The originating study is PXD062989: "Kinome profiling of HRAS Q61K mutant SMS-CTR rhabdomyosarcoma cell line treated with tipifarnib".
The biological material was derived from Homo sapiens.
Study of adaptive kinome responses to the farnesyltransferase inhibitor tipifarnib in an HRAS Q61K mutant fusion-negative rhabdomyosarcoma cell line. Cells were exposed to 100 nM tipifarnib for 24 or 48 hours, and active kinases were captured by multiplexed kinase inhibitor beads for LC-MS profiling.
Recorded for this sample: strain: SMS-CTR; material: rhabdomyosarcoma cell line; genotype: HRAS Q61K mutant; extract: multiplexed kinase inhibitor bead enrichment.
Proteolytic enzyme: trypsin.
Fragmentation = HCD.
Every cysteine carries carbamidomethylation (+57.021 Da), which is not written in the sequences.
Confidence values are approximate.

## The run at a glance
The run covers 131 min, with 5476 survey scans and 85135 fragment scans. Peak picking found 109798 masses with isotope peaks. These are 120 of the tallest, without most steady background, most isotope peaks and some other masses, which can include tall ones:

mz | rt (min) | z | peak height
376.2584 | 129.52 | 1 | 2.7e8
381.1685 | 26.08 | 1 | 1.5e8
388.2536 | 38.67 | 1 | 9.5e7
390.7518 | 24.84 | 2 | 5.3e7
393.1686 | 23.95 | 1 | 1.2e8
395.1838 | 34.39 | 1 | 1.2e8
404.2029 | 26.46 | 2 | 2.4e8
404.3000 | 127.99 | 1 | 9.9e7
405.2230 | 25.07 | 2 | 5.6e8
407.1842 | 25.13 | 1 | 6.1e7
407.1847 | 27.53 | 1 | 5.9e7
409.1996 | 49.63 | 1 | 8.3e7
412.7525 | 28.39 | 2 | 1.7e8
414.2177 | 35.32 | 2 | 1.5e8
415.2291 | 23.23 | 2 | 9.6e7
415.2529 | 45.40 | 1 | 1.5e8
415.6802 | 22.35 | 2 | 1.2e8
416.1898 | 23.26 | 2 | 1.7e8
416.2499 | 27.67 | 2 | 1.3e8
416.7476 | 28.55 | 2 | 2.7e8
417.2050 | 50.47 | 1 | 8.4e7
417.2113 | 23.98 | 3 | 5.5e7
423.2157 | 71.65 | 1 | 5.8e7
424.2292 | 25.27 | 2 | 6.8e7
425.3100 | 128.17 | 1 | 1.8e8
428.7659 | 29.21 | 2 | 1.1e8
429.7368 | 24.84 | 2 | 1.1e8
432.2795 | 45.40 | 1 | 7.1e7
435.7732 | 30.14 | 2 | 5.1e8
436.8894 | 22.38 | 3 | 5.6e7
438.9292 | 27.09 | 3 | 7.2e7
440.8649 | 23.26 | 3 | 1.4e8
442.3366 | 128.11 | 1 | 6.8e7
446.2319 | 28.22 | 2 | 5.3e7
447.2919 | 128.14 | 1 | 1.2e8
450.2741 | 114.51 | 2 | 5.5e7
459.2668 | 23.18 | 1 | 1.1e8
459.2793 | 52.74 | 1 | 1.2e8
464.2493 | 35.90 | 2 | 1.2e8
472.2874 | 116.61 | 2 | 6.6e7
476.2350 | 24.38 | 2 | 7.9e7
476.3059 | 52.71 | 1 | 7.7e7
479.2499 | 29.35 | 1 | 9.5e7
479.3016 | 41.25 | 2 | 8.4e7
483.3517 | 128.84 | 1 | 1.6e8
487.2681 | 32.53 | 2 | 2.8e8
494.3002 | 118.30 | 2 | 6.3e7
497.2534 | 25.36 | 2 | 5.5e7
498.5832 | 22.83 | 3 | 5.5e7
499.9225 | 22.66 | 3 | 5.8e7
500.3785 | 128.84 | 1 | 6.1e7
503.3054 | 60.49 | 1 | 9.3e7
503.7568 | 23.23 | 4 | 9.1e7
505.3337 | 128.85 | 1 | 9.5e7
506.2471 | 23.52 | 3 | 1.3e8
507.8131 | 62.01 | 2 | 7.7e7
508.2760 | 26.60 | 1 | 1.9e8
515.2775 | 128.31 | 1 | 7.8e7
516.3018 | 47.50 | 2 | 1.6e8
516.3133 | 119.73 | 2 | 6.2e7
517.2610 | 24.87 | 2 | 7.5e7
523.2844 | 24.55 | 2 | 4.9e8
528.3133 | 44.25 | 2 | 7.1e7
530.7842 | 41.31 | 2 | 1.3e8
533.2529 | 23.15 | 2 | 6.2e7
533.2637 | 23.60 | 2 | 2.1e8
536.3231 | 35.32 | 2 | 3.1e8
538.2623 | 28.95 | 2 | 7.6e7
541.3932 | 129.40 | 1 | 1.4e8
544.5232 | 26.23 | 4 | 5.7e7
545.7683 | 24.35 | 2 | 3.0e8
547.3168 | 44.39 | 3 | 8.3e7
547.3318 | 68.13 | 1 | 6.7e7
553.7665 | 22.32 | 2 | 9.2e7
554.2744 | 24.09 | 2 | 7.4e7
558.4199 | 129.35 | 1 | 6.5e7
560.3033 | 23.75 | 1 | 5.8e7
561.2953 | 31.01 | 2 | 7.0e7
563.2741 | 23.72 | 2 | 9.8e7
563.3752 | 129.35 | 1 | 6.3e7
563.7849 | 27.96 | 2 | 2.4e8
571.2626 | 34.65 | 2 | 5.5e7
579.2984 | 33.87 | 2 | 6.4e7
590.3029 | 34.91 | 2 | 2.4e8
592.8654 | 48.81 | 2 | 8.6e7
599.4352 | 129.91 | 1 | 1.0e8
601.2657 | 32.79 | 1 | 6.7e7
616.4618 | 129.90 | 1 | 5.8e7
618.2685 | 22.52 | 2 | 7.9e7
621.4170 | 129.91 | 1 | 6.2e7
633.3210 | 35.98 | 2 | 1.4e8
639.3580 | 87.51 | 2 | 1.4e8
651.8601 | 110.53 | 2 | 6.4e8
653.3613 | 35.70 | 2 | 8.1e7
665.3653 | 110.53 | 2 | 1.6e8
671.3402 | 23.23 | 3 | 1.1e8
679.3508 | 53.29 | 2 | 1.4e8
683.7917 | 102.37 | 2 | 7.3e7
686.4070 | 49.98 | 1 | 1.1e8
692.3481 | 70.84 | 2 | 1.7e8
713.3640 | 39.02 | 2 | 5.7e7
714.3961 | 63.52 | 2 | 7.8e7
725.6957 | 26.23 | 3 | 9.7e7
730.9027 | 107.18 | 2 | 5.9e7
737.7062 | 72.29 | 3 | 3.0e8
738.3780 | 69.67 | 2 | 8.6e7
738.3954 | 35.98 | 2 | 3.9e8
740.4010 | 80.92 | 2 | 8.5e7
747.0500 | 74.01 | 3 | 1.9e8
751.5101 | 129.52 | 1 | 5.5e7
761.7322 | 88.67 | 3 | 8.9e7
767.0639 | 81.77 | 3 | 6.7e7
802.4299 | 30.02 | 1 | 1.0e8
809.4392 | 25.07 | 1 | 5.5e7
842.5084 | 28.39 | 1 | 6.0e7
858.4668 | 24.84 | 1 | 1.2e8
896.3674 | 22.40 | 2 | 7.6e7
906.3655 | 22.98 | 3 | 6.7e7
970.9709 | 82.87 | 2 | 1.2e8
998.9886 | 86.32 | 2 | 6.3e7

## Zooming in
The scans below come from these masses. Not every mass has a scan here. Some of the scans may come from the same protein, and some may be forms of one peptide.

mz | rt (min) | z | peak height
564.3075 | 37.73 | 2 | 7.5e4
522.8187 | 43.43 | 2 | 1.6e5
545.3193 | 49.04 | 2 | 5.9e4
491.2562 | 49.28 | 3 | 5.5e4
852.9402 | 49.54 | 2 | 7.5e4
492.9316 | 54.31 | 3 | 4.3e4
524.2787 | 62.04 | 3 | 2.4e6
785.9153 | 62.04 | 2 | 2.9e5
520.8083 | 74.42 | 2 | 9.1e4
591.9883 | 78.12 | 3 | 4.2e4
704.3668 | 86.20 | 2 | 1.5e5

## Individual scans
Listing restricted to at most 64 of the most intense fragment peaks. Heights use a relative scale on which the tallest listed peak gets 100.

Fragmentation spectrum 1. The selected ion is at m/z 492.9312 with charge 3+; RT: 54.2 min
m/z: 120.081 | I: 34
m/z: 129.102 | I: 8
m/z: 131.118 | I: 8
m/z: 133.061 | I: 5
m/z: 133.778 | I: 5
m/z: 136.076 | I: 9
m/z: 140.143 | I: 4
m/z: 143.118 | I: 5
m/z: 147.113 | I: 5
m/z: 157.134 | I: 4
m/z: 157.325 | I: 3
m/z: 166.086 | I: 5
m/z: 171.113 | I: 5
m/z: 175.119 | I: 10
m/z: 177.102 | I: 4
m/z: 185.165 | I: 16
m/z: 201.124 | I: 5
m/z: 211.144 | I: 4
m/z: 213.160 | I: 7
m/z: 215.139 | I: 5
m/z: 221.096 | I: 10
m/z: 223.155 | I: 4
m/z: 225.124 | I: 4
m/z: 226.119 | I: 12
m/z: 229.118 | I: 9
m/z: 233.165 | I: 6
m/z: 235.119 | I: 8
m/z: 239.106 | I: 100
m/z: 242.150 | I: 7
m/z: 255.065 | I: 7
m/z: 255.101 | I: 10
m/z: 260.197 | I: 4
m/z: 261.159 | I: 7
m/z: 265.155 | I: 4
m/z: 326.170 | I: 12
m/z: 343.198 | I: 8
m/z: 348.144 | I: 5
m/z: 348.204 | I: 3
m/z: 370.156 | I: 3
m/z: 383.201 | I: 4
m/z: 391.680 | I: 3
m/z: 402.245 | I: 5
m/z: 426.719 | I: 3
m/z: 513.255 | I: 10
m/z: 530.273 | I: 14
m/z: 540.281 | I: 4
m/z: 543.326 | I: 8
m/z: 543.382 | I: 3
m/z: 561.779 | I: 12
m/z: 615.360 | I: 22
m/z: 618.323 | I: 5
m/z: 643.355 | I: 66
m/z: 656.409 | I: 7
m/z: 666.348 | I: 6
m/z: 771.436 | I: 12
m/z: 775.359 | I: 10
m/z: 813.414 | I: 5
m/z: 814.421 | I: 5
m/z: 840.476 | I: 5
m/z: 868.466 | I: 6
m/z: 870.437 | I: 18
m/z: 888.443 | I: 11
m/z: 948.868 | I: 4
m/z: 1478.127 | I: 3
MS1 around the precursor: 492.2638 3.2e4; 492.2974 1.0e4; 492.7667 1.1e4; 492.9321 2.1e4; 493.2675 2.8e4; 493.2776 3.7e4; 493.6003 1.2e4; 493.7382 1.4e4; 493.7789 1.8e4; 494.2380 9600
Likeliest peptide: LQLPHIEEDNLR, 0.90
Source protein: Translocation protein SEC63 homolog (SEC63, Q9UGP8)
Assignments:
m/z: 120.081 | I: 34 = ?
m/z: 129.102 | I: 8 = ?
m/z: 131.118 | I: 8 = ?
m/z: 133.061 | I: 5 = ?
m/z: 133.778 | I: 5 = ?
m/z: 136.076 | I: 9 = ?
m/z: 140.143 | I: 4 = ?
m/z: 143.118 | I: 5 = ?
m/z: 147.113 | I: 5 = ?
m/z: 157.134 | I: 4 = ?
m/z: 157.325 | I: 3 = ?
m/z: 166.086 | I: 5 = ?
m/z: 171.113 | I: 5 = ?
m/z: 175.119 | I: 10 = y1
m/z: 177.102 | I: 4 = ?
m/z: 185.165 | I: 16 = ?
m/z: 201.124 | I: 5 = ?
m/z: 211.144 | I: 4 = ?
m/z: 213.160 | I: 7 = ?
m/z: 215.139 | I: 5 = ?
m/z: 221.096 | I: 10 = ?
m/z: 223.155 | I: 4 = ?
m/z: 225.124 | I: 4 = b2-NH3
m/z: 226.119 | I: 12 = ?
m/z: 229.118 | I: 9 = ?
m/z: 233.165 | I: 6 = ?
m/z: 235.119 | I: 8 = ?
m/z: 239.106 | I: 100 = ?
m/z: 242.150 | I: 7 = b2
m/z: 255.065 | I: 7 = ?
m/z: 255.101 | I: 10 = ?
m/z: 260.197 | I: 4 = ?
m/z: 261.159 | I: 7 = ?
m/z: 265.155 | I: 4 = ?
m/z: 326.170 | I: 12 = ?
m/z: 343.198 | I: 8 = ?
m/z: 348.144 | I: 5 = ?
m/z: 348.204 | I: 3 = ?
m/z: 370.156 | I: 3 = ?
m/z: 383.201 | I: 4 = ?
m/z: 391.680 | I: 3 = ?
m/z: 402.245 | I: 5 = y3
m/z: 426.719 | I: 3 = ?
m/z: 513.255 | I: 10 = y8(2+)
m/z: 530.273 | I: 14 = ?
m/z: 540.281 | I: 4 = ?
m/z: 543.326 | I: 8 = ?
m/z: 543.382 | I: 3 = ?
m/z: 561.779 | I: 12 = y9(2+)
m/z: 615.360 | I: 22 = ?
m/z: 618.323 | I: 5 = y10(2+)
m/z: 643.355 | I: 66 = ?
m/z: 656.409 | I: 7 = ?
m/z: 666.348 | I: 6 = ?
m/z: 771.436 | I: 12 = ?
m/z: 775.359 | I: 10 = y6
m/z: 813.414 | I: 5 = ?
m/z: 814.421 | I: 5 = ?
m/z: 840.476 | I: 5 = ?
m/z: 868.466 | I: 6 = ?
m/z: 870.437 | I: 18 = y7-H2O
m/z: 888.443 | I: 11 = y7
m/z: 948.868 | I: 4 = ?
m/z: 1478.127 | I: 3 = ?

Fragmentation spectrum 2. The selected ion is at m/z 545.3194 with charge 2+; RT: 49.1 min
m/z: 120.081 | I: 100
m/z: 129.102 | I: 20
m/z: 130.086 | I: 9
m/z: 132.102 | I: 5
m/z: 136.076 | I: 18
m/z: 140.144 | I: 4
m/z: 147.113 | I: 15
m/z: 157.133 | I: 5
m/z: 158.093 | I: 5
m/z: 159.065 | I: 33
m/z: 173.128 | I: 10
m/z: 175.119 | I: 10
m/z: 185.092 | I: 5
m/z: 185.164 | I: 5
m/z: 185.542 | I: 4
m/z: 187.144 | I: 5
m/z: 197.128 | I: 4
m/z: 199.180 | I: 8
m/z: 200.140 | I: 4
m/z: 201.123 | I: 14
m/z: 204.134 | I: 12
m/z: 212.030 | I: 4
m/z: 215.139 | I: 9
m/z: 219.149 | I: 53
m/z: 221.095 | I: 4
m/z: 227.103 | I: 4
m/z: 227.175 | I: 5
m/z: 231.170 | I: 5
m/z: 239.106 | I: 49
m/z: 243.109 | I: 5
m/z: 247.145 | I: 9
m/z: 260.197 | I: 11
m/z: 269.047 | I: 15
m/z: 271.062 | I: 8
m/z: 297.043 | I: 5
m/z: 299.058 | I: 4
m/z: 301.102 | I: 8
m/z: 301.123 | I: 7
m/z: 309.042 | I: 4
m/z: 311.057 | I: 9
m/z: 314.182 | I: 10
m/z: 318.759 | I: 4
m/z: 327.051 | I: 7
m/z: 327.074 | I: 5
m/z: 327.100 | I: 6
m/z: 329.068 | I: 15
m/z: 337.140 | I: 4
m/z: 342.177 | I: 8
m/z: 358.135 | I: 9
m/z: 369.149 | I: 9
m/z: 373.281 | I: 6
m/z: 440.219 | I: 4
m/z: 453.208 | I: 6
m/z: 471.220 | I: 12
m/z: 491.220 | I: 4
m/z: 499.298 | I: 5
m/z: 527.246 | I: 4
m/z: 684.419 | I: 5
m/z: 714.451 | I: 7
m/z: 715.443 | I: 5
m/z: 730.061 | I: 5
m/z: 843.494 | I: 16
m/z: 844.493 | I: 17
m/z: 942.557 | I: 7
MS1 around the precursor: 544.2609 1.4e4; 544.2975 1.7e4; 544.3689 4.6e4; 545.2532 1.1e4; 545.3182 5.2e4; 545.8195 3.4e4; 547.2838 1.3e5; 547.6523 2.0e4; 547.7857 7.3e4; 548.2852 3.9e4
Likeliest peptide: FVENNLILK, 0.90
Source protein: 3-phosphoinositide-dependent protein kinase 1 (PDPK1, O15530)
Assignments:
m/z: 120.081 | I: 100 = imm. F
m/z: 129.102 | I: 20 = y1-H2O
m/z: 130.086 | I: 9 = y1-NH3
m/z: 132.102 | I: 5 = ?
m/z: 136.076 | I: 18 = ?
m/z: 140.144 | I: 4 = ?
m/z: 147.113 | I: 15 = y1
m/z: 157.133 | I: 5 = ?
m/z: 158.093 | I: 5 = ?
m/z: 159.065 | I: 33 = ?
m/z: 173.128 | I: 10 = ?
m/z: 175.119 | I: 10 = ?
m/z: 185.092 | I: 5 = ?
m/z: 185.164 | I: 5 = ?
m/z: 185.542 | I: 4 = ?
m/z: 187.144 | I: 5 = ?
m/z: 197.128 | I: 4 = ?
m/z: 199.180 | I: 8 = ?
m/z: 200.140 | I: 4 = ?
m/z: 201.123 | I: 14 = ?
m/z: 204.134 | I: 12 = ?
m/z: 212.030 | I: 4 = ?
m/z: 215.139 | I: 9 = ?
m/z: 219.149 | I: 53 = a2
m/z: 221.095 | I: 4 = ?
m/z: 227.103 | I: 4 = ?
m/z: 227.175 | I: 5 = ?
m/z: 231.170 | I: 5 = ?
m/z: 239.106 | I: 49 = ?
m/z: 243.109 | I: 5 = ?
m/z: 247.145 | I: 9 = b2
m/z: 260.197 | I: 11 = y2
m/z: 269.047 | I: 15 = ?
m/z: 271.062 | I: 8 = ?
m/z: 297.043 | I: 5 = ?
m/z: 299.058 | I: 4 = ?
m/z: 301.102 | I: 8 = ?
m/z: 301.123 | I: 7 = ?
m/z: 309.042 | I: 4 = ?
m/z: 311.057 | I: 9 = ?
m/z: 314.182 | I: 10 = ?
m/z: 318.759 | I: 4 = ?
m/z: 327.051 | I: 7 = ?
m/z: 327.074 | I: 5 = ?
m/z: 327.100 | I: 6 = ?
m/z: 329.068 | I: 15 = ?
m/z: 337.140 | I: 4 = ?
m/z: 342.177 | I: 8 = int(NNL)
m/z: 358.135 | I: 9 = int(ENN)
m/z: 369.149 | I: 9 = ?
m/z: 373.281 | I: 6 = y3
m/z: 440.219 | I: 4 = ?
m/z: 453.208 | I: 6 = ?
m/z: 471.220 | I: 12 = int(ENNL)
m/z: 491.220 | I: 4 = ?
m/z: 499.298 | I: 5 = ?
m/z: 527.246 | I: 4 = ?
m/z: 684.419 | I: 5 = ?
m/z: 714.451 | I: 7 = y6
m/z: 715.443 | I: 5 = ?
m/z: 730.061 | I: 5 = ?
m/z: 843.494 | I: 16 = y7
m/z: 844.493 | I: 17 = y7 13C
m/z: 942.557 | I: 7 = y8

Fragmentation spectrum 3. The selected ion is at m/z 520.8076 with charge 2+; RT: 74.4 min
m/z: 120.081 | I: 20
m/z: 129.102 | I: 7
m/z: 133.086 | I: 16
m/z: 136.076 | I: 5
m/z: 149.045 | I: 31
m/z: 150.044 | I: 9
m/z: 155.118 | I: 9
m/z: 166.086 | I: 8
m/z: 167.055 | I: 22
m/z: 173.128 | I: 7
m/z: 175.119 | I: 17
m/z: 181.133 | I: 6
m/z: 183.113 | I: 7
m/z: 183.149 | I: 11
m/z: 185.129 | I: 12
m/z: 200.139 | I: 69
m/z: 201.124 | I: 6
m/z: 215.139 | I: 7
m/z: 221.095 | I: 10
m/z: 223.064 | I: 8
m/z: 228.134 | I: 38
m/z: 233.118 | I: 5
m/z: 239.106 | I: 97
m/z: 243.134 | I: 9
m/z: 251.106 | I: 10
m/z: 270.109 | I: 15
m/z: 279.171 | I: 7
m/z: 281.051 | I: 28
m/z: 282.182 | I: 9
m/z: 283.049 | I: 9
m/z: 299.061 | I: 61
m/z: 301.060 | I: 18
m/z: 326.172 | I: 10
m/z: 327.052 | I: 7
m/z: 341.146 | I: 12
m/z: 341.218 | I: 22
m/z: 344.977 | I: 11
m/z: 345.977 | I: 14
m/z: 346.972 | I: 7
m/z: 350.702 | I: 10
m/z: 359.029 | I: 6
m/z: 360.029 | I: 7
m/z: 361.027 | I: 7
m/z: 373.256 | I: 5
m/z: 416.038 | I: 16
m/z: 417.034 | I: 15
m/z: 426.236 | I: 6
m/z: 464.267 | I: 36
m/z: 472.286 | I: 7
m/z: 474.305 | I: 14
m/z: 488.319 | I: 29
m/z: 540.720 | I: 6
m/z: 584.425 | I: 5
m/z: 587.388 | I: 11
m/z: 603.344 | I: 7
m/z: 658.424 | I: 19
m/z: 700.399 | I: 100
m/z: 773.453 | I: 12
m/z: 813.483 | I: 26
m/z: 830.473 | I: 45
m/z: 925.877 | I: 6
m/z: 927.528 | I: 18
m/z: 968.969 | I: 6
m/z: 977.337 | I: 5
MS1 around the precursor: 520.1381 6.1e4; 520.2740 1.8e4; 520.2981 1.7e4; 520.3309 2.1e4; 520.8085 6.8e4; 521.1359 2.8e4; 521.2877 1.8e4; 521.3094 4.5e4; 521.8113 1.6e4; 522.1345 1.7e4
Likeliest peptide: NLLPDIISR, 0.99
Source protein: Condensin complex subunit 1 (NCAPD2, Q15021)
Assignments:
m/z: 120.081 | I: 20 = ?
m/z: 129.102 | I: 7 = ?
m/z: 133.086 | I: 16 = ?
m/z: 136.076 | I: 5 = ?
m/z: 149.045 | I: 31 = ?
m/z: 150.044 | I: 9 = ?
m/z: 155.118 | I: 9 = ?
m/z: 166.086 | I: 8 = ?
m/z: 167.055 | I: 22 = ?
m/z: 173.128 | I: 7 = ?
m/z: 175.119 | I: 17 = y1
m/z: 181.133 | I: 6 = ?
m/z: 183.113 | I: 7 = ?
m/z: 183.149 | I: 11 = ?
m/z: 185.129 | I: 12 = ?
m/z: 200.139 | I: 69 = a2
m/z: 201.124 | I: 6 = ?
m/z: 215.139 | I: 7 = ?
m/z: 221.095 | I: 10 = ?
m/z: 223.064 | I: 8 = ?
m/z: 228.134 | I: 38 = b2
m/z: 233.118 | I: 5 = ?
m/z: 239.106 | I: 97 = ?
m/z: 243.134 | I: 9 = ?
m/z: 251.106 | I: 10 = ?
m/z: 270.109 | I: 15 = ?
m/z: 279.171 | I: 7 = ?
m/z: 281.051 | I: 28 = ?
m/z: 282.182 | I: 9 = ?
m/z: 283.049 | I: 9 = ?
m/z: 299.061 | I: 61 = ?
m/z: 301.060 | I: 18 = ?
m/z: 326.172 | I: 10 = int(LPD)
m/z: 327.052 | I: 7 = ?
m/z: 341.146 | I: 12 = ?
m/z: 341.218 | I: 22 = b3
m/z: 344.977 | I: 11 = ?
m/z: 345.977 | I: 14 = ?
m/z: 346.972 | I: 7 = ?
m/z: 350.702 | I: 10 = y6(2+)
m/z: 359.029 | I: 6 = ?
m/z: 360.029 | I: 7 = ?
m/z: 361.027 | I: 7 = ?
m/z: 373.256 | I: 5 = ?
m/z: 416.038 | I: 16 = ?
m/z: 417.034 | I: 15 = ?
m/z: 426.236 | I: 6 = ?
m/z: 464.267 | I: 36 = ?
m/z: 472.286 | I: 7 = ?
m/z: 474.305 | I: 14 = ?
m/z: 488.319 | I: 29 = y4
m/z: 540.720 | I: 6 = ?
m/z: 584.425 | I: 5 = ?
m/z: 587.388 | I: 11 = ?
m/z: 603.344 | I: 7 = y5
m/z: 658.424 | I: 19 = ?
m/z: 700.399 | I: 100 = y6
m/z: 773.453 | I: 12 = ?
m/z: 813.483 | I: 26 = y7
m/z: 830.473 | I: 45 = ?
m/z: 925.877 | I: 6 = ?
m/z: 927.528 | I: 18 = ?
m/z: 968.969 | I: 6 = ?
m/z: 977.337 | I: 5 = ?

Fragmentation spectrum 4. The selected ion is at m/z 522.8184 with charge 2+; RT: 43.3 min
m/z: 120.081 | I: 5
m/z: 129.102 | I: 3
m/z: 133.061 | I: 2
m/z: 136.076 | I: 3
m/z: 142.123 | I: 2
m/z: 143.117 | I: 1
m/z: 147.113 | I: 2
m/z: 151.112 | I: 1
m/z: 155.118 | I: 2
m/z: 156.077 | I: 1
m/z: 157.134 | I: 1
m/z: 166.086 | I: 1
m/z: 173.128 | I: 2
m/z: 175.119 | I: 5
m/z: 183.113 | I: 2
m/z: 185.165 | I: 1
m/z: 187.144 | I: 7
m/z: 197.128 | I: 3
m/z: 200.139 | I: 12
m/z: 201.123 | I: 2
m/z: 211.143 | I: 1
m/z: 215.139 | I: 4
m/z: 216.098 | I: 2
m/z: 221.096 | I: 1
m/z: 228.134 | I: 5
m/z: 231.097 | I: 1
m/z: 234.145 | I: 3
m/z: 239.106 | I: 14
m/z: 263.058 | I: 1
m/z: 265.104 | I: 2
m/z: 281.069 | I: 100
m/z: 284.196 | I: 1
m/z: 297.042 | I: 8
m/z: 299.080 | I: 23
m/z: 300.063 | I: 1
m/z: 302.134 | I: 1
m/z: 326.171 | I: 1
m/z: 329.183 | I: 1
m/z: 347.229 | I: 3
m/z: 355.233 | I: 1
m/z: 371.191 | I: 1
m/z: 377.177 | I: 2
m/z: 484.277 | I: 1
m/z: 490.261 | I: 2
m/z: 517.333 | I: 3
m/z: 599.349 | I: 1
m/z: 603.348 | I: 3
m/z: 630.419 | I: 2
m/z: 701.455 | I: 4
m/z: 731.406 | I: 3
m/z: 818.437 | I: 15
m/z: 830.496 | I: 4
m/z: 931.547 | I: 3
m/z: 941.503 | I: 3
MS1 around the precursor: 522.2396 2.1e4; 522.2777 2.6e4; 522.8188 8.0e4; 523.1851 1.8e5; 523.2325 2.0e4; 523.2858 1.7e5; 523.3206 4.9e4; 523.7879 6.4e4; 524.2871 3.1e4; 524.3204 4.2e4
Likeliest peptide: ITEAIGIISK, 0.90
Source protein: Condensin complex subunit 1 (NCAPD2, Q15021)
Assignments:
m/z: 120.081 | I: 5 = ?
m/z: 129.102 | I: 3 = y1-H2O
m/z: 133.061 | I: 2 = ?
m/z: 136.076 | I: 3 = ?
m/z: 142.123 | I: 2 = ?
m/z: 143.117 | I: 1 = ?
m/z: 147.113 | I: 2 = y1
m/z: 151.112 | I: 1 = ?
m/z: 155.118 | I: 2 = ?
m/z: 156.077 | I: 1 = ?
m/z: 157.134 | I: 1 = ?
m/z: 166.086 | I: 1 = ?
m/z: 173.128 | I: 2 = ?
m/z: 175.119 | I: 5 = ?
m/z: 183.113 | I: 2 = ?
m/z: 185.165 | I: 1 = ?
m/z: 187.144 | I: 7 = a2
m/z: 197.128 | I: 3 = b2-H2O
m/z: 200.139 | I: 12 = ?
m/z: 201.123 | I: 2 = ?
m/z: 211.143 | I: 1 = ?
m/z: 215.139 | I: 4 = b2
m/z: 216.098 | I: 2 = ?
m/z: 221.096 | I: 1 = ?
m/z: 228.134 | I: 5 = ?
m/z: 231.097 | I: 1 = ?
m/z: 234.145 | I: 3 = y2
m/z: 239.106 | I: 14 = ?
m/z: 263.058 | I: 1 = ?
m/z: 265.104 | I: 2 = ?
m/z: 281.069 | I: 100 = ?
m/z: 284.196 | I: 1 = ?
m/z: 297.042 | I: 8 = ?
m/z: 299.080 | I: 23 = ?
m/z: 300.063 | I: 1 = ?
m/z: 302.134 | I: 1 = ?
m/z: 326.171 | I: 1 = b3-H2O
m/z: 329.183 | I: 1 = ?
m/z: 347.229 | I: 3 = y3
m/z: 355.233 | I: 1 = ?
m/z: 371.191 | I: 1 = ?
m/z: 377.177 | I: 2 = ?
m/z: 484.277 | I: 1 = ?
m/z: 490.261 | I: 2 = ?
m/z: 517.333 | I: 3 = y5
m/z: 599.349 | I: 1 = ?
m/z: 603.348 | I: 3 = ?
m/z: 630.419 | I: 2 = y6
m/z: 701.455 | I: 4 = y7
m/z: 731.406 | I: 3 = ?
m/z: 818.437 | I: 15 = ?
m/z: 830.496 | I: 4 = y8
m/z: 931.547 | I: 3 = y9
m/z: 941.503 | I: 3 = ?

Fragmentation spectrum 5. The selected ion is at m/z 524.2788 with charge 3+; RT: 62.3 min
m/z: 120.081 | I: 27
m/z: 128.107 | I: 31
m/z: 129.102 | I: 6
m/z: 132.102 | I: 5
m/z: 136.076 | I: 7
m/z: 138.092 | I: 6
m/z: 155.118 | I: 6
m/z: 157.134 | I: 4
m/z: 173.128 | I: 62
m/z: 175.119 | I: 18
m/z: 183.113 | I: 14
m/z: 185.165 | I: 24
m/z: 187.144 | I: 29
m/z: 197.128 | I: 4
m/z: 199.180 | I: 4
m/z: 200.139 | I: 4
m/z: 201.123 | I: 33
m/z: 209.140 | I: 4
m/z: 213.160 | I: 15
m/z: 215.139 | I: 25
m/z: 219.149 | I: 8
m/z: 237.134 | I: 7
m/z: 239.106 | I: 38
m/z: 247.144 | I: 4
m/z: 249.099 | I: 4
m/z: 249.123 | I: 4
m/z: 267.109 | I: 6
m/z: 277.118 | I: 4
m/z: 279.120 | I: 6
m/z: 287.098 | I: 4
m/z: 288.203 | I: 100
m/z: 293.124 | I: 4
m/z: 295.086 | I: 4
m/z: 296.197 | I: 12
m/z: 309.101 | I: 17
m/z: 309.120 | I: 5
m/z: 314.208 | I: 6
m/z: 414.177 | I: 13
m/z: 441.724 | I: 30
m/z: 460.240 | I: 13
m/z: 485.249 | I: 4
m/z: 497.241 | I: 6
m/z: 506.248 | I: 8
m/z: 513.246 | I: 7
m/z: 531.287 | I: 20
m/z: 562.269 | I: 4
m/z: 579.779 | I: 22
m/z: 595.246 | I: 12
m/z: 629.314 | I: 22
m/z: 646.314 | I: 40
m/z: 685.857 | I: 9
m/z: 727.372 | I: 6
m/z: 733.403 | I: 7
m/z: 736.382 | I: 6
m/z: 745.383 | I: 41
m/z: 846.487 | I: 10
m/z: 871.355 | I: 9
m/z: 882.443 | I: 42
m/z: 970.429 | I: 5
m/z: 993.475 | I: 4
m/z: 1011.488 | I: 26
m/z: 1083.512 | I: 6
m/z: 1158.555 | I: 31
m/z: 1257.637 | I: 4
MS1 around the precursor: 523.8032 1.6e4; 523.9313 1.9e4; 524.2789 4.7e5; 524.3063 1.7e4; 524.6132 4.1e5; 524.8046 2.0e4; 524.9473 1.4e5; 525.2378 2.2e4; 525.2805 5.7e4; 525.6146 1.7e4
Likeliest peptide: VTLVFEHVDQDLR, 0.99
Source protein: Cyclin-dependent kinase 4 (CDK4, P11802)
Assignments:
m/z: 120.081 | I: 27 = imm. F
m/z: 128.107 | I: 31 = ?
m/z: 129.102 | I: 6 = ?
m/z: 132.102 | I: 5 = ?
m/z: 136.076 | I: 7 = ?
m/z: 138.092 | I: 6 = ?
m/z: 155.118 | I: 6 = ?
m/z: 157.134 | I: 4 = ?
m/z: 173.128 | I: 62 = a2
m/z: 175.119 | I: 18 = y1
m/z: 183.113 | I: 14 = b2-H2O
m/z: 185.165 | I: 24 = int(LV-CO)
m/z: 187.144 | I: 29 = int(TL-CO)
m/z: 197.128 | I: 4 = int(TL-H2O)
m/z: 199.180 | I: 4 = ?
m/z: 200.139 | I: 4 = ?
m/z: 201.123 | I: 33 = b2
m/z: 209.140 | I: 4 = int(HV-CO)
m/z: 213.160 | I: 15 = int(LV)
m/z: 215.139 | I: 25 = int(TL)
m/z: 219.149 | I: 8 = int(VF-CO)
m/z: 237.134 | I: 7 = int(HV)
m/z: 239.106 | I: 38 = ?
m/z: 247.144 | I: 4 = int(VF)
m/z: 249.099 | I: 4 = int(EH-H2O)
m/z: 249.123 | I: 4 = int(FE-CO)
m/z: 267.109 | I: 6 = int(EH)
m/z: 277.118 | I: 4 = int(FE)
m/z: 279.120 | I: 6 = ?
m/z: 287.098 | I: 4 = ?
m/z: 288.203 | I: 100 = y2
m/z: 293.124 | I: 4 = ?
m/z: 295.086 | I: 4 = ?
m/z: 296.197 | I: 12 = b3-H2O
m/z: 309.101 | I: 17 = ?
m/z: 309.120 | I: 5 = ?
m/z: 314.208 | I: 6 = b3
m/z: 414.177 | I: 13 = int(FEH)
m/z: 441.724 | I: 30 = y7(2+)
m/z: 460.240 | I: 13 = ?
m/z: 485.249 | I: 4 = ?
m/z: 497.241 | I: 6 = y8-H2O(2+)
m/z: 506.248 | I: 8 = y8(2+)
m/z: 513.246 | I: 7 = int(VFEH)
m/z: 531.287 | I: 20 = y4
m/z: 562.269 | I: 4 = ?
m/z: 579.779 | I: 22 = y9(2+)
m/z: 595.246 | I: 12 = ?
m/z: 629.314 | I: 22 = y10(2+)
m/z: 646.314 | I: 40 = y5
m/z: 685.857 | I: 9 = y11(2+)
m/z: 727.372 | I: 6 = y6-H2O
m/z: 733.403 | I: 7 = ?
m/z: 736.382 | I: 6 = y12(2+)
m/z: 745.383 | I: 41 = y6
m/z: 846.487 | I: 10 = ?
m/z: 871.355 | I: 9 = ?
m/z: 882.443 | I: 42 = y7
m/z: 970.429 | I: 5 = ?
m/z: 993.475 | I: 4 = y8-H2O
m/z: 1011.488 | I: 26 = y8
m/z: 1083.512 | I: 6 = ?
m/z: 1158.555 | I: 31 = y9
m/z: 1257.637 | I: 4 = ?

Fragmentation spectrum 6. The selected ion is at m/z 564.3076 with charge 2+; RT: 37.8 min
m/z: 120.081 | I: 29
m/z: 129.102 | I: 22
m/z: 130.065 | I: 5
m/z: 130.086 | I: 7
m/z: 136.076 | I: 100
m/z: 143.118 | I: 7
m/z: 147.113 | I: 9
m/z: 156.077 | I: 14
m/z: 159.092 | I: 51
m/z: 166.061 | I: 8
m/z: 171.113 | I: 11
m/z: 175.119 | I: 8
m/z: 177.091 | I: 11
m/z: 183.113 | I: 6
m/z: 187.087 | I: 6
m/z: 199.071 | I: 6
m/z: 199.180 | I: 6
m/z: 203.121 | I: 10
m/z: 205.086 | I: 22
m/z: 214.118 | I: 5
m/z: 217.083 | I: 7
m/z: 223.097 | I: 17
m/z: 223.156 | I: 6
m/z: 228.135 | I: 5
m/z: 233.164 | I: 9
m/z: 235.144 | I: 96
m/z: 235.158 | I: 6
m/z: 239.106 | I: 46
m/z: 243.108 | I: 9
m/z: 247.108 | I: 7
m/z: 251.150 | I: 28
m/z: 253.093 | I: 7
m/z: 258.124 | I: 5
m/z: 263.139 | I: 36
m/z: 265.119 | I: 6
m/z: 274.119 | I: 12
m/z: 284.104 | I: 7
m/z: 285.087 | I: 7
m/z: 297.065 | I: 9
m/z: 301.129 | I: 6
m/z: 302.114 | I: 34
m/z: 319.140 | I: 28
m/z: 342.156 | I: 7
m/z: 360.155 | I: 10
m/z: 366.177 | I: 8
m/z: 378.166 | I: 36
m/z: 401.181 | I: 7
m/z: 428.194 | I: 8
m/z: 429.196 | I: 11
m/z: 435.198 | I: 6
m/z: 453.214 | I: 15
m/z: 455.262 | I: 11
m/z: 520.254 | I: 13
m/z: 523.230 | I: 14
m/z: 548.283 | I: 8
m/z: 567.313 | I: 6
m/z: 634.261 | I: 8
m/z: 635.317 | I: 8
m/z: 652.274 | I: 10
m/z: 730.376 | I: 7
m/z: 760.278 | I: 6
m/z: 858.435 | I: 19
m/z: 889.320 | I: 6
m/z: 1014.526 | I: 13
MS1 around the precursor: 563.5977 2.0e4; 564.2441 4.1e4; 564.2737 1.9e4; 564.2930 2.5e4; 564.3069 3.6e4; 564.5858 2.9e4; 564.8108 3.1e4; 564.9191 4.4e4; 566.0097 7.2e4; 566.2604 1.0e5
Likeliest peptide: IGVGAYGTVYK, 0.90
Source protein: Cyclin-dependent kinase 4 (CDK4, P11802)
Assignments:
m/z: 120.081 | I: 29 = ?
m/z: 129.102 | I: 22 = y1-H2O
m/z: 130.065 | I: 5 = ?
m/z: 130.086 | I: 7 = y1-NH3
m/z: 136.076 | I: 100 = imm. Y
m/z: 143.118 | I: 7 = a2
m/z: 147.113 | I: 9 = y1
m/z: 156.077 | I: 14 = ?
m/z: 159.092 | I: 51 = ?
m/z: 166.061 | I: 8 = ?
m/z: 171.113 | I: 11 = b2
m/z: 175.119 | I: 8 = ?
m/z: 177.091 | I: 11 = ?
m/z: 183.113 | I: 6 = ?
m/z: 187.087 | I: 6 = ?
m/z: 199.071 | I: 6 = ?
m/z: 199.180 | I: 6 = ?
m/z: 203.121 | I: 10 = ?
m/z: 205.086 | I: 22 = ?
m/z: 214.118 | I: 5 = ?
m/z: 217.083 | I: 7 = ?
m/z: 223.097 | I: 17 = ?
m/z: 223.156 | I: 6 = ?
m/z: 228.135 | I: 5 = ?
m/z: 233.164 | I: 9 = ?
m/z: 235.144 | I: 96 = ?
m/z: 235.158 | I: 6 = ?
m/z: 239.106 | I: 46 = ?
m/z: 243.108 | I: 9 = ?
m/z: 247.108 | I: 7 = ?
m/z: 251.150 | I: 28 = ?
m/z: 253.093 | I: 7 = ?
m/z: 258.124 | I: 5 = ?
m/z: 263.139 | I: 36 = ?
m/z: 265.119 | I: 6 = ?
m/z: 274.119 | I: 12 = ?
m/z: 284.104 | I: 7 = ?
m/z: 285.087 | I: 7 = ?
m/z: 297.065 | I: 9 = ?
m/z: 301.129 | I: 6 = ?
m/z: 302.114 | I: 34 = ?
m/z: 319.140 | I: 28 = ?
m/z: 342.156 | I: 7 = ?
m/z: 360.155 | I: 10 = ?
m/z: 366.177 | I: 8 = ?
m/z: 378.166 | I: 36 = ?
m/z: 401.181 | I: 7 = ?
m/z: 428.194 | I: 8 = ?
m/z: 429.196 | I: 11 = ?
m/z: 435.198 | I: 6 = ?
m/z: 453.214 | I: 15 = ?
m/z: 455.262 | I: 11 = ?
m/z: 520.254 | I: 13 = ?
m/z: 523.230 | I: 14 = ?
m/z: 548.283 | I: 8 = ?
m/z: 567.313 | I: 6 = y5
m/z: 634.261 | I: 8 = ?
m/z: 635.317 | I: 8 = ?
m/z: 652.274 | I: 10 = ?
m/z: 730.376 | I: 7 = y6
m/z: 760.278 | I: 6 = ?
m/z: 858.435 | I: 19 = y8
m/z: 889.320 | I: 6 = ?
m/z: 1014.526 | I: 13 = y10

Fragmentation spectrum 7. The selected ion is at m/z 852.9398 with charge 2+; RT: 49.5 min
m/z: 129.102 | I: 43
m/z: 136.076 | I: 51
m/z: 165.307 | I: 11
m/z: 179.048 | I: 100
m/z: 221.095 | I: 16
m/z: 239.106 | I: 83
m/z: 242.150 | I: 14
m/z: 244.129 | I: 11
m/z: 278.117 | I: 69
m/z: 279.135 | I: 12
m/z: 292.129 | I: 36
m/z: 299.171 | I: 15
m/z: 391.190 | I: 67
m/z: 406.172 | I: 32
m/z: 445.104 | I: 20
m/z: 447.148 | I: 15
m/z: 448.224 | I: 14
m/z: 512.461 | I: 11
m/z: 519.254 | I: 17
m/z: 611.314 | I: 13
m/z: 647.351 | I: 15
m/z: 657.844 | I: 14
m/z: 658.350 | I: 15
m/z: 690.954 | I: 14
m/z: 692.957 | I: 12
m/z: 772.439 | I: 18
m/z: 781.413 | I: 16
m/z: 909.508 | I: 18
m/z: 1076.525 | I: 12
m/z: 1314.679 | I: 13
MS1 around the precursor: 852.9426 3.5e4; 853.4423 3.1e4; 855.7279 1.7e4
Likeliest peptide: YQNLKPIGSGAQGIVC, 0.99
Source protein: Mitogen-activated protein kinase 8 (MAPK8, P45983) (or a close relative)
Assignments:
m/z: 129.102 | I: 43 = ?
m/z: 136.076 | I: 51 = imm. Y
m/z: 165.307 | I: 11 = ?
m/z: 179.048 | I: 100 = y1
m/z: 221.095 | I: 16 = ?
m/z: 239.106 | I: 83 = ?
m/z: 242.150 | I: 14 = ?
m/z: 244.129 | I: 11 = ?
m/z: 278.117 | I: 69 = y2
m/z: 279.135 | I: 12 = ?
m/z: 292.129 | I: 36 = b2
m/z: 299.171 | I: 15 = int(QGI)
m/z: 391.190 | I: 67 = ?
m/z: 406.172 | I: 32 = b3
m/z: 445.104 | I: 20 = ?
m/z: 447.148 | I: 15 = ?
m/z: 448.224 | I: 14 = y4
m/z: 512.461 | I: 11 = ?
m/z: 519.254 | I: 17 = b4
m/z: 611.314 | I: 13 = ?
m/z: 647.351 | I: 15 = b5
m/z: 657.844 | I: 14 = b13(2+)
m/z: 658.350 | I: 15 = b13(2+) 13C
m/z: 690.954 | I: 14 = ?
m/z: 692.957 | I: 12 = ?
m/z: 772.439 | I: 18 = ?
m/z: 781.413 | I: 16 = ?
m/z: 909.508 | I: 18 = ?
m/z: 1076.525 | I: 12 = ?
m/z: 1314.679 | I: 13 = b13

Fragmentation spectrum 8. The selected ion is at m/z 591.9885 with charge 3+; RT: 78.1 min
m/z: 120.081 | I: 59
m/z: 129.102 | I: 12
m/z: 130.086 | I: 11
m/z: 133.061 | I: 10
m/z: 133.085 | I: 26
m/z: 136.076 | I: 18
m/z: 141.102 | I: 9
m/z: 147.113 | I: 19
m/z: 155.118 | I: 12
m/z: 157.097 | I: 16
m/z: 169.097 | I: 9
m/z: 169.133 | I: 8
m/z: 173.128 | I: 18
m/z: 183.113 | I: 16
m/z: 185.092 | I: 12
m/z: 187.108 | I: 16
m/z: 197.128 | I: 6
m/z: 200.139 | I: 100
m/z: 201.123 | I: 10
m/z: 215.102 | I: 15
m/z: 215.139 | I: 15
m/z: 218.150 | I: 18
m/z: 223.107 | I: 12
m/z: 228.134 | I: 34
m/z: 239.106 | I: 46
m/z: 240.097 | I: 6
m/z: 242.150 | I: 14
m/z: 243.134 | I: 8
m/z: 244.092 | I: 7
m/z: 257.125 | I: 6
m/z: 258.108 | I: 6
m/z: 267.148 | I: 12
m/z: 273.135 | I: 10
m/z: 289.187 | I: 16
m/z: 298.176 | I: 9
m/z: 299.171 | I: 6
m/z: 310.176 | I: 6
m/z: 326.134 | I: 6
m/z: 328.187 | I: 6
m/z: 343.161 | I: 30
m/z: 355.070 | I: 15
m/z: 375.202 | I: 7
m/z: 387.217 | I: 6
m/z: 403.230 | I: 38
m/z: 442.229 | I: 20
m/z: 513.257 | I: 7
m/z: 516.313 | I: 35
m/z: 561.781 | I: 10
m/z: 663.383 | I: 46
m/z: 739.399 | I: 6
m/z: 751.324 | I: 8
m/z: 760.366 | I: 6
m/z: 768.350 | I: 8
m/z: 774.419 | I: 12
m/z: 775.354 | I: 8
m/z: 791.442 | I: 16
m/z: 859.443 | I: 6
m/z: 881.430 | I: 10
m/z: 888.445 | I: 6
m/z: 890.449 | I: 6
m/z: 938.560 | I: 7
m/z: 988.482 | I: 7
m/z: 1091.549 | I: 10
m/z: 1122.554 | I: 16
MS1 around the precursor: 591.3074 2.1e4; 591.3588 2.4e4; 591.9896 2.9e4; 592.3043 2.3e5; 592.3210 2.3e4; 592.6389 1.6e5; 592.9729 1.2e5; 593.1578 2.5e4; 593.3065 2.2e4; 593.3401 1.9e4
Relative to scan 1, the neutral mass is about 297.17 Da heavier. Shared peaks include that scan's y6, y7, y8(2+) and y9(2+).
Likeliest peptide: SPLLQLPHIEEDNLR, 0.90
Source protein: Translocation protein SEC63 homolog (SEC63, Q9UGP8)
Assignments:
m/z: 120.081 | I: 59 = ?
m/z: 129.102 | I: 12 = ?
m/z: 130.086 | I: 11 = ?
m/z: 133.061 | I: 10 = ?
m/z: 133.085 | I: 26 = ?
m/z: 136.076 | I: 18 = ?
m/z: 141.102 | I: 9 = ?
m/z: 147.113 | I: 19 = ?
m/z: 155.118 | I: 12 = ?
m/z: 157.097 | I: 16 = a2
m/z: 169.097 | I: 9 = ?
m/z: 169.133 | I: 8 = ?
m/z: 173.128 | I: 18 = ?
m/z: 183.113 | I: 16 = ?
m/z: 185.092 | I: 12 = b2
m/z: 187.108 | I: 16 = ?
m/z: 197.128 | I: 6 = ?
m/z: 200.139 | I: 100 = ?
m/z: 201.123 | I: 10 = ?
m/z: 215.102 | I: 15 = ?
m/z: 215.139 | I: 15 = ?
m/z: 218.150 | I: 18 = ?
m/z: 223.107 | I: 12 = ?
m/z: 228.134 | I: 34 = ?
m/z: 239.106 | I: 46 = ?
m/z: 240.097 | I: 6 = ?
m/z: 242.150 | I: 14 = ?
m/z: 243.134 | I: 8 = ?
m/z: 244.092 | I: 7 = ?
m/z: 257.125 | I: 6 = ?
m/z: 258.108 | I: 6 = ?
m/z: 267.148 | I: 12 = ?
m/z: 273.135 | I: 10 = ?
m/z: 289.187 | I: 16 = ?
m/z: 298.176 | I: 9 = b3
m/z: 299.171 | I: 6 = ?
m/z: 310.176 | I: 6 = ?
m/z: 326.134 | I: 6 = ?
m/z: 328.187 | I: 6 = ?
m/z: 343.161 | I: 30 = ?
m/z: 355.070 | I: 15 = ?
m/z: 375.202 | I: 7 = ?
m/z: 387.217 | I: 6 = ?
m/z: 403.230 | I: 38 = ?
m/z: 442.229 | I: 20 = ?
m/z: 513.257 | I: 7 = y8(2+)
m/z: 516.313 | I: 35 = ?
m/z: 561.781 | I: 10 = y9(2+)
m/z: 663.383 | I: 46 = ?
m/z: 739.399 | I: 6 = ?
m/z: 751.324 | I: 8 = ?
m/z: 760.366 | I: 6 = ?
m/z: 768.350 | I: 8 = ?
m/z: 774.419 | I: 12 = ?
m/z: 775.354 | I: 8 = y6
m/z: 791.442 | I: 16 = ?
m/z: 859.443 | I: 6 = ?
m/z: 881.430 | I: 10 = ?
m/z: 888.445 | I: 6 = y7
m/z: 890.449 | I: 6 = ?
m/z: 938.560 | I: 7 = ?
m/z: 988.482 | I: 7 = ?
m/z: 1091.549 | I: 10 = ?
m/z: 1122.554 | I: 16 = y9

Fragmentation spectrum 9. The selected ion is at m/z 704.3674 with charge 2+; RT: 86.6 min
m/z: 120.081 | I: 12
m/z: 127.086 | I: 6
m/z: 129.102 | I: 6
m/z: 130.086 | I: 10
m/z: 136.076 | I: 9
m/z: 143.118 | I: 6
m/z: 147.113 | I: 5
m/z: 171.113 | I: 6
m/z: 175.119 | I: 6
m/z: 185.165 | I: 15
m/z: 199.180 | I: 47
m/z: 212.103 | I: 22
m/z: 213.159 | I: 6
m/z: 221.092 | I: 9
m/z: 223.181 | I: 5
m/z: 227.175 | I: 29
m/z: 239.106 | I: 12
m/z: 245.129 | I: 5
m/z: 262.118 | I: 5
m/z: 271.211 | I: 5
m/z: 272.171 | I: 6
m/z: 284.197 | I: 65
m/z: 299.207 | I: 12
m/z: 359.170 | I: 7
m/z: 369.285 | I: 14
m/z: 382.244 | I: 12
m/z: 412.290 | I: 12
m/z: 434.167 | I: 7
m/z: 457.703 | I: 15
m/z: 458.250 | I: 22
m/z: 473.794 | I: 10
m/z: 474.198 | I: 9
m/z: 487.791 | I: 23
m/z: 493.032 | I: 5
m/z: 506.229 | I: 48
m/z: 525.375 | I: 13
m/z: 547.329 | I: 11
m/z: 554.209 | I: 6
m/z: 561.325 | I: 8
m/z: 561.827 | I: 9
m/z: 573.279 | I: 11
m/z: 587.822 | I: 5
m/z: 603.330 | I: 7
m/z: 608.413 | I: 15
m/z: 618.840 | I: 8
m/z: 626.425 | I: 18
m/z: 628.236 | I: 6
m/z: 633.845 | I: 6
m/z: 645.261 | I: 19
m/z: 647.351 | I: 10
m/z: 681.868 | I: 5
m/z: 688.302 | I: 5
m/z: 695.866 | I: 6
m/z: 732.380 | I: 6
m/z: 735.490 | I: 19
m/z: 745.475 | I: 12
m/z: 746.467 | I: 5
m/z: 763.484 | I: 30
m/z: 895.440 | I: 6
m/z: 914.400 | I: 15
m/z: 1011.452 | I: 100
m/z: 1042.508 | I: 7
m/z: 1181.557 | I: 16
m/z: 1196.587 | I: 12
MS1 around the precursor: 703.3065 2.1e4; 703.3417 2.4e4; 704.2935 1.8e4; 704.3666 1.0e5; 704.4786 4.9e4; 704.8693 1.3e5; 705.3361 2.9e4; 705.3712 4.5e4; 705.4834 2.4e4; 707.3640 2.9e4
Likeliest peptide: LIGLPPEDDWPR, 0.99
Source protein: Cyclin-dependent kinase 4 (CDK4, P11802)
Assignments:
m/z: 120.081 | I: 12 = ?
m/z: 127.086 | I: 6 = ?
m/z: 129.102 | I: 6 = ?
m/z: 130.086 | I: 10 = ?
m/z: 136.076 | I: 9 = ?
m/z: 143.118 | I: 6 = int(IG-CO)
m/z: 147.113 | I: 5 = ?
m/z: 171.113 | I: 6 = int(IG)
m/z: 175.119 | I: 6 = y1
m/z: 185.165 | I: 15 = ?
m/z: 199.180 | I: 47 = a2
m/z: 212.103 | I: 22 = ?
m/z: 213.159 | I: 6 = ?
m/z: 221.092 | I: 9 = ?
m/z: 223.181 | I: 5 = ?
m/z: 227.175 | I: 29 = b2
m/z: 239.106 | I: 12 = ?
m/z: 245.129 | I: 5 = ?
m/z: 262.118 | I: 5 = ?
m/z: 271.211 | I: 5 = ?
m/z: 272.171 | I: 6 = y2
m/z: 284.197 | I: 65 = b3
m/z: 299.207 | I: 12 = ?
m/z: 359.170 | I: 7 = ?
m/z: 369.285 | I: 14 = ?
m/z: 382.244 | I: 12 = ?
m/z: 412.290 | I: 12 = ?
m/z: 434.167 | I: 7 = ?
m/z: 457.703 | I: 15 = y7(2+)
m/z: 458.250 | I: 22 = y3
m/z: 473.794 | I: 10 = ?
m/z: 474.198 | I: 9 = ?
m/z: 487.791 | I: 23 = ?
m/z: 493.032 | I: 5 = ?
m/z: 506.229 | I: 48 = y8(2+)
m/z: 525.375 | I: 13 = ?
m/z: 547.329 | I: 11 = ?
m/z: 554.209 | I: 6 = int(PPEDD)
m/z: 561.325 | I: 8 = ?
m/z: 561.827 | I: 9 = ?
m/z: 573.279 | I: 11 = y4
m/z: 587.822 | I: 5 = ?
m/z: 603.330 | I: 7 = ?
m/z: 608.413 | I: 15 = ?
m/z: 618.840 | I: 8 = ?
m/z: 626.425 | I: 18 = ?
m/z: 628.236 | I: 6 = ?
m/z: 633.845 | I: 6 = ?
m/z: 645.261 | I: 19 = ?
m/z: 647.351 | I: 10 = ?
m/z: 681.868 | I: 5 = ?
m/z: 688.302 | I: 5 = y5
m/z: 695.866 | I: 6 = ?
m/z: 732.380 | I: 6 = ?
m/z: 735.490 | I: 19 = ?
m/z: 745.475 | I: 12 = ?
m/z: 746.467 | I: 5 = ?
m/z: 763.484 | I: 30 = ?
m/z: 895.440 | I: 6 = ?
m/z: 914.400 | I: 15 = y7
m/z: 1011.452 | I: 100 = y8
m/z: 1042.508 | I: 7 = ?
m/z: 1181.557 | I: 16 = y10
m/z: 1196.587 | I: 12 = ?

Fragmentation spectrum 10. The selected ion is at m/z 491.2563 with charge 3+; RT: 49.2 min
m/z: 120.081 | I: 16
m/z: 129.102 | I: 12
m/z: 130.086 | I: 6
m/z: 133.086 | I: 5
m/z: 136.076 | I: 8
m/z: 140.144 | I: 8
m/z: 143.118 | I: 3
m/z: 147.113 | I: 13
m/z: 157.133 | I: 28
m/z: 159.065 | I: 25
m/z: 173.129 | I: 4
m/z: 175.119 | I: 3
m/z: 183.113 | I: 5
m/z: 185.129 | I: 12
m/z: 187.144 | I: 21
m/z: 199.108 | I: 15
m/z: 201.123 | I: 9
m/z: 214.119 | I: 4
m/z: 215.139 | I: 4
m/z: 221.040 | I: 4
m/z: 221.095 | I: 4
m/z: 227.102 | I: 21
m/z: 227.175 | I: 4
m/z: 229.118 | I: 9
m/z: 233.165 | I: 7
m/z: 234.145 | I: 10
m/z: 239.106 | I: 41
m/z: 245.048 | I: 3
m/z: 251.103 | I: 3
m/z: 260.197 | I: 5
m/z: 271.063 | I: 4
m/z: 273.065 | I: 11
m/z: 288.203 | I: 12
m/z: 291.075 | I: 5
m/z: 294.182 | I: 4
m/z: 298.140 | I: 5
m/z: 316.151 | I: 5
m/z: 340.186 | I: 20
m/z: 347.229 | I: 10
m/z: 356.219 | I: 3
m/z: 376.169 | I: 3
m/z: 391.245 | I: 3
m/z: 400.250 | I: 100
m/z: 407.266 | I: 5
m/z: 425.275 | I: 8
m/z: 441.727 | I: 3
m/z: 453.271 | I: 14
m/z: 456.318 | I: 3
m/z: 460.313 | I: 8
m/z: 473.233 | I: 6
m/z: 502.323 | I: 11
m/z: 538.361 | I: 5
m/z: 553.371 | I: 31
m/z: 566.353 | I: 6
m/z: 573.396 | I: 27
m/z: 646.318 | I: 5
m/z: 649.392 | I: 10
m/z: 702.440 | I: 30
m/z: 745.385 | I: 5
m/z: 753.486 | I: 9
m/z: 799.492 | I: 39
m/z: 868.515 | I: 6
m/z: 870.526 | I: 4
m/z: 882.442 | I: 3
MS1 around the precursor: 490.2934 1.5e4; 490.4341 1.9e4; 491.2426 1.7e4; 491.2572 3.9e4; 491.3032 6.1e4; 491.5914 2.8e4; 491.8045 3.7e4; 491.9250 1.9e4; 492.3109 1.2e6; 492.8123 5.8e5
Relative to scan 5, this peptide measures about 99.07 Da lighter. The peaks in common include that scan's y1, y2, y5, y6, y7 and y7(2+). Shifted by that mass: that scan's b3 to 215.139 (b2 here).
Likeliest peptide: TLVFEHVDQDLR, 0.70; other, 0.30
Source protein: Cyclin-dependent kinase 4 (CDK4, P11802), if the peptide is right
Assignments:
m/z: 120.081 | I: 16 = imm. F
m/z: 129.102 | I: 12 = ?
m/z: 130.086 | I: 6 = ?
m/z: 133.086 | I: 5 = ?
m/z: 136.076 | I: 8 = ?
m/z: 140.144 | I: 8 = ?
m/z: 143.118 | I: 3 = ?
m/z: 147.113 | I: 13 = ?
m/z: 157.133 | I: 28 = ?
m/z: 159.065 | I: 25 = ?
m/z: 173.129 | I: 4 = ?
m/z: 175.119 | I: 3 = y1
m/z: 183.113 | I: 5 = ?
m/z: 185.129 | I: 12 = ?
m/z: 187.144 | I: 21 = a2
m/z: 199.108 | I: 15 = ?
m/z: 201.123 | I: 9 = ?
m/z: 214.119 | I: 4 = ?
m/z: 215.139 | I: 4 = b2
m/z: 221.040 | I: 4 = ?
m/z: 221.095 | I: 4 = ?
m/z: 227.102 | I: 21 = ?
m/z: 227.175 | I: 4 = ?
m/z: 229.118 | I: 9 = ?
m/z: 233.165 | I: 7 = ?
m/z: 234.145 | I: 10 = ?
m/z: 239.106 | I: 41 = ?
m/z: 245.048 | I: 3 = ?
m/z: 251.103 | I: 3 = ?
m/z: 260.197 | I: 5 = ?
m/z: 271.063 | I: 4 = ?
m/z: 273.065 | I: 11 = ?
m/z: 288.203 | I: 12 = y2
m/z: 291.075 | I: 5 = ?
m/z: 294.182 | I: 4 = ?
m/z: 298.140 | I: 5 = ?
m/z: 316.151 | I: 5 = ?
m/z: 340.186 | I: 20 = ?
m/z: 347.229 | I: 10 = ?
m/z: 356.219 | I: 3 = ?
m/z: 376.169 | I: 3 = ?
m/z: 391.245 | I: 3 = ?
m/z: 400.250 | I: 100 = ?
m/z: 407.266 | I: 5 = ?
m/z: 425.275 | I: 8 = ?
m/z: 441.727 | I: 3 = y7(2+)
m/z: 453.271 | I: 14 = ?
m/z: 456.318 | I: 3 = ?
m/z: 460.313 | I: 8 = ?
m/z: 473.233 | I: 6 = ?
m/z: 502.323 | I: 11 = ?
m/z: 538.361 | I: 5 = ?
m/z: 553.371 | I: 31 = ?
m/z: 566.353 | I: 6 = ?
m/z: 573.396 | I: 27 = ?
m/z: 646.318 | I: 5 = y5
m/z: 649.392 | I: 10 = ?
m/z: 702.440 | I: 30 = ?
m/z: 745.385 | I: 5 = y6
m/z: 753.486 | I: 9 = ?
m/z: 799.492 | I: 39 = ?
m/z: 868.515 | I: 6 = ?
m/z: 870.526 | I: 4 = ?
m/z: 882.442 | I: 3 = y7

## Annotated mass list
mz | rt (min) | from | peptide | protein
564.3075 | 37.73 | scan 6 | IGVGAYGTVYK | CDK4
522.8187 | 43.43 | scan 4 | ITEAIGIISK | NCAPD2
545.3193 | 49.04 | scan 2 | FVENNLILK | PDPK1
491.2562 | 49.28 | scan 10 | TLVFEHVDQDLR (uncertain) | CDK4, if the peptide is right
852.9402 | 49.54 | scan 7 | YQNLKPIGSGAQGIVC | MAPK8 (or a close relative)
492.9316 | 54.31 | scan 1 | LQLPHIEEDNLR | SEC63
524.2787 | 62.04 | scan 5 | VTLVFEHVDQDLR | CDK4
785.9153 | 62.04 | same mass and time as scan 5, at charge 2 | VTLVFEHVDQDLR | CDK4
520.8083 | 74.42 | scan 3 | NLLPDIISR | NCAPD2
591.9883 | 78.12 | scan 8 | SPLLQLPHIEEDNLR | SEC63
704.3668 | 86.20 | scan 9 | LIGLPPEDDWPR | CDK4

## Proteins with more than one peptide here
- Scans 1 and 8: 2 peptides of Translocation protein SEC63 homolog (SEC63, Q9UGP8). These scans cover residues 382-396 of its 760 residues.
- Scans 3 and 4: 2 peptides of Condensin complex subunit 1 (NCAPD2, Q15021). These scans cover residues 634-643 and 1165-1173 of its 1401 residues.
- Scans 5, 6 and 9: 3 peptides of Cyclin-dependent kinase 4 (CDK4, P11802). These scans cover residues 12-22, 89-101 and 229-240 of its 303 residues. Scan 10 may belong here too.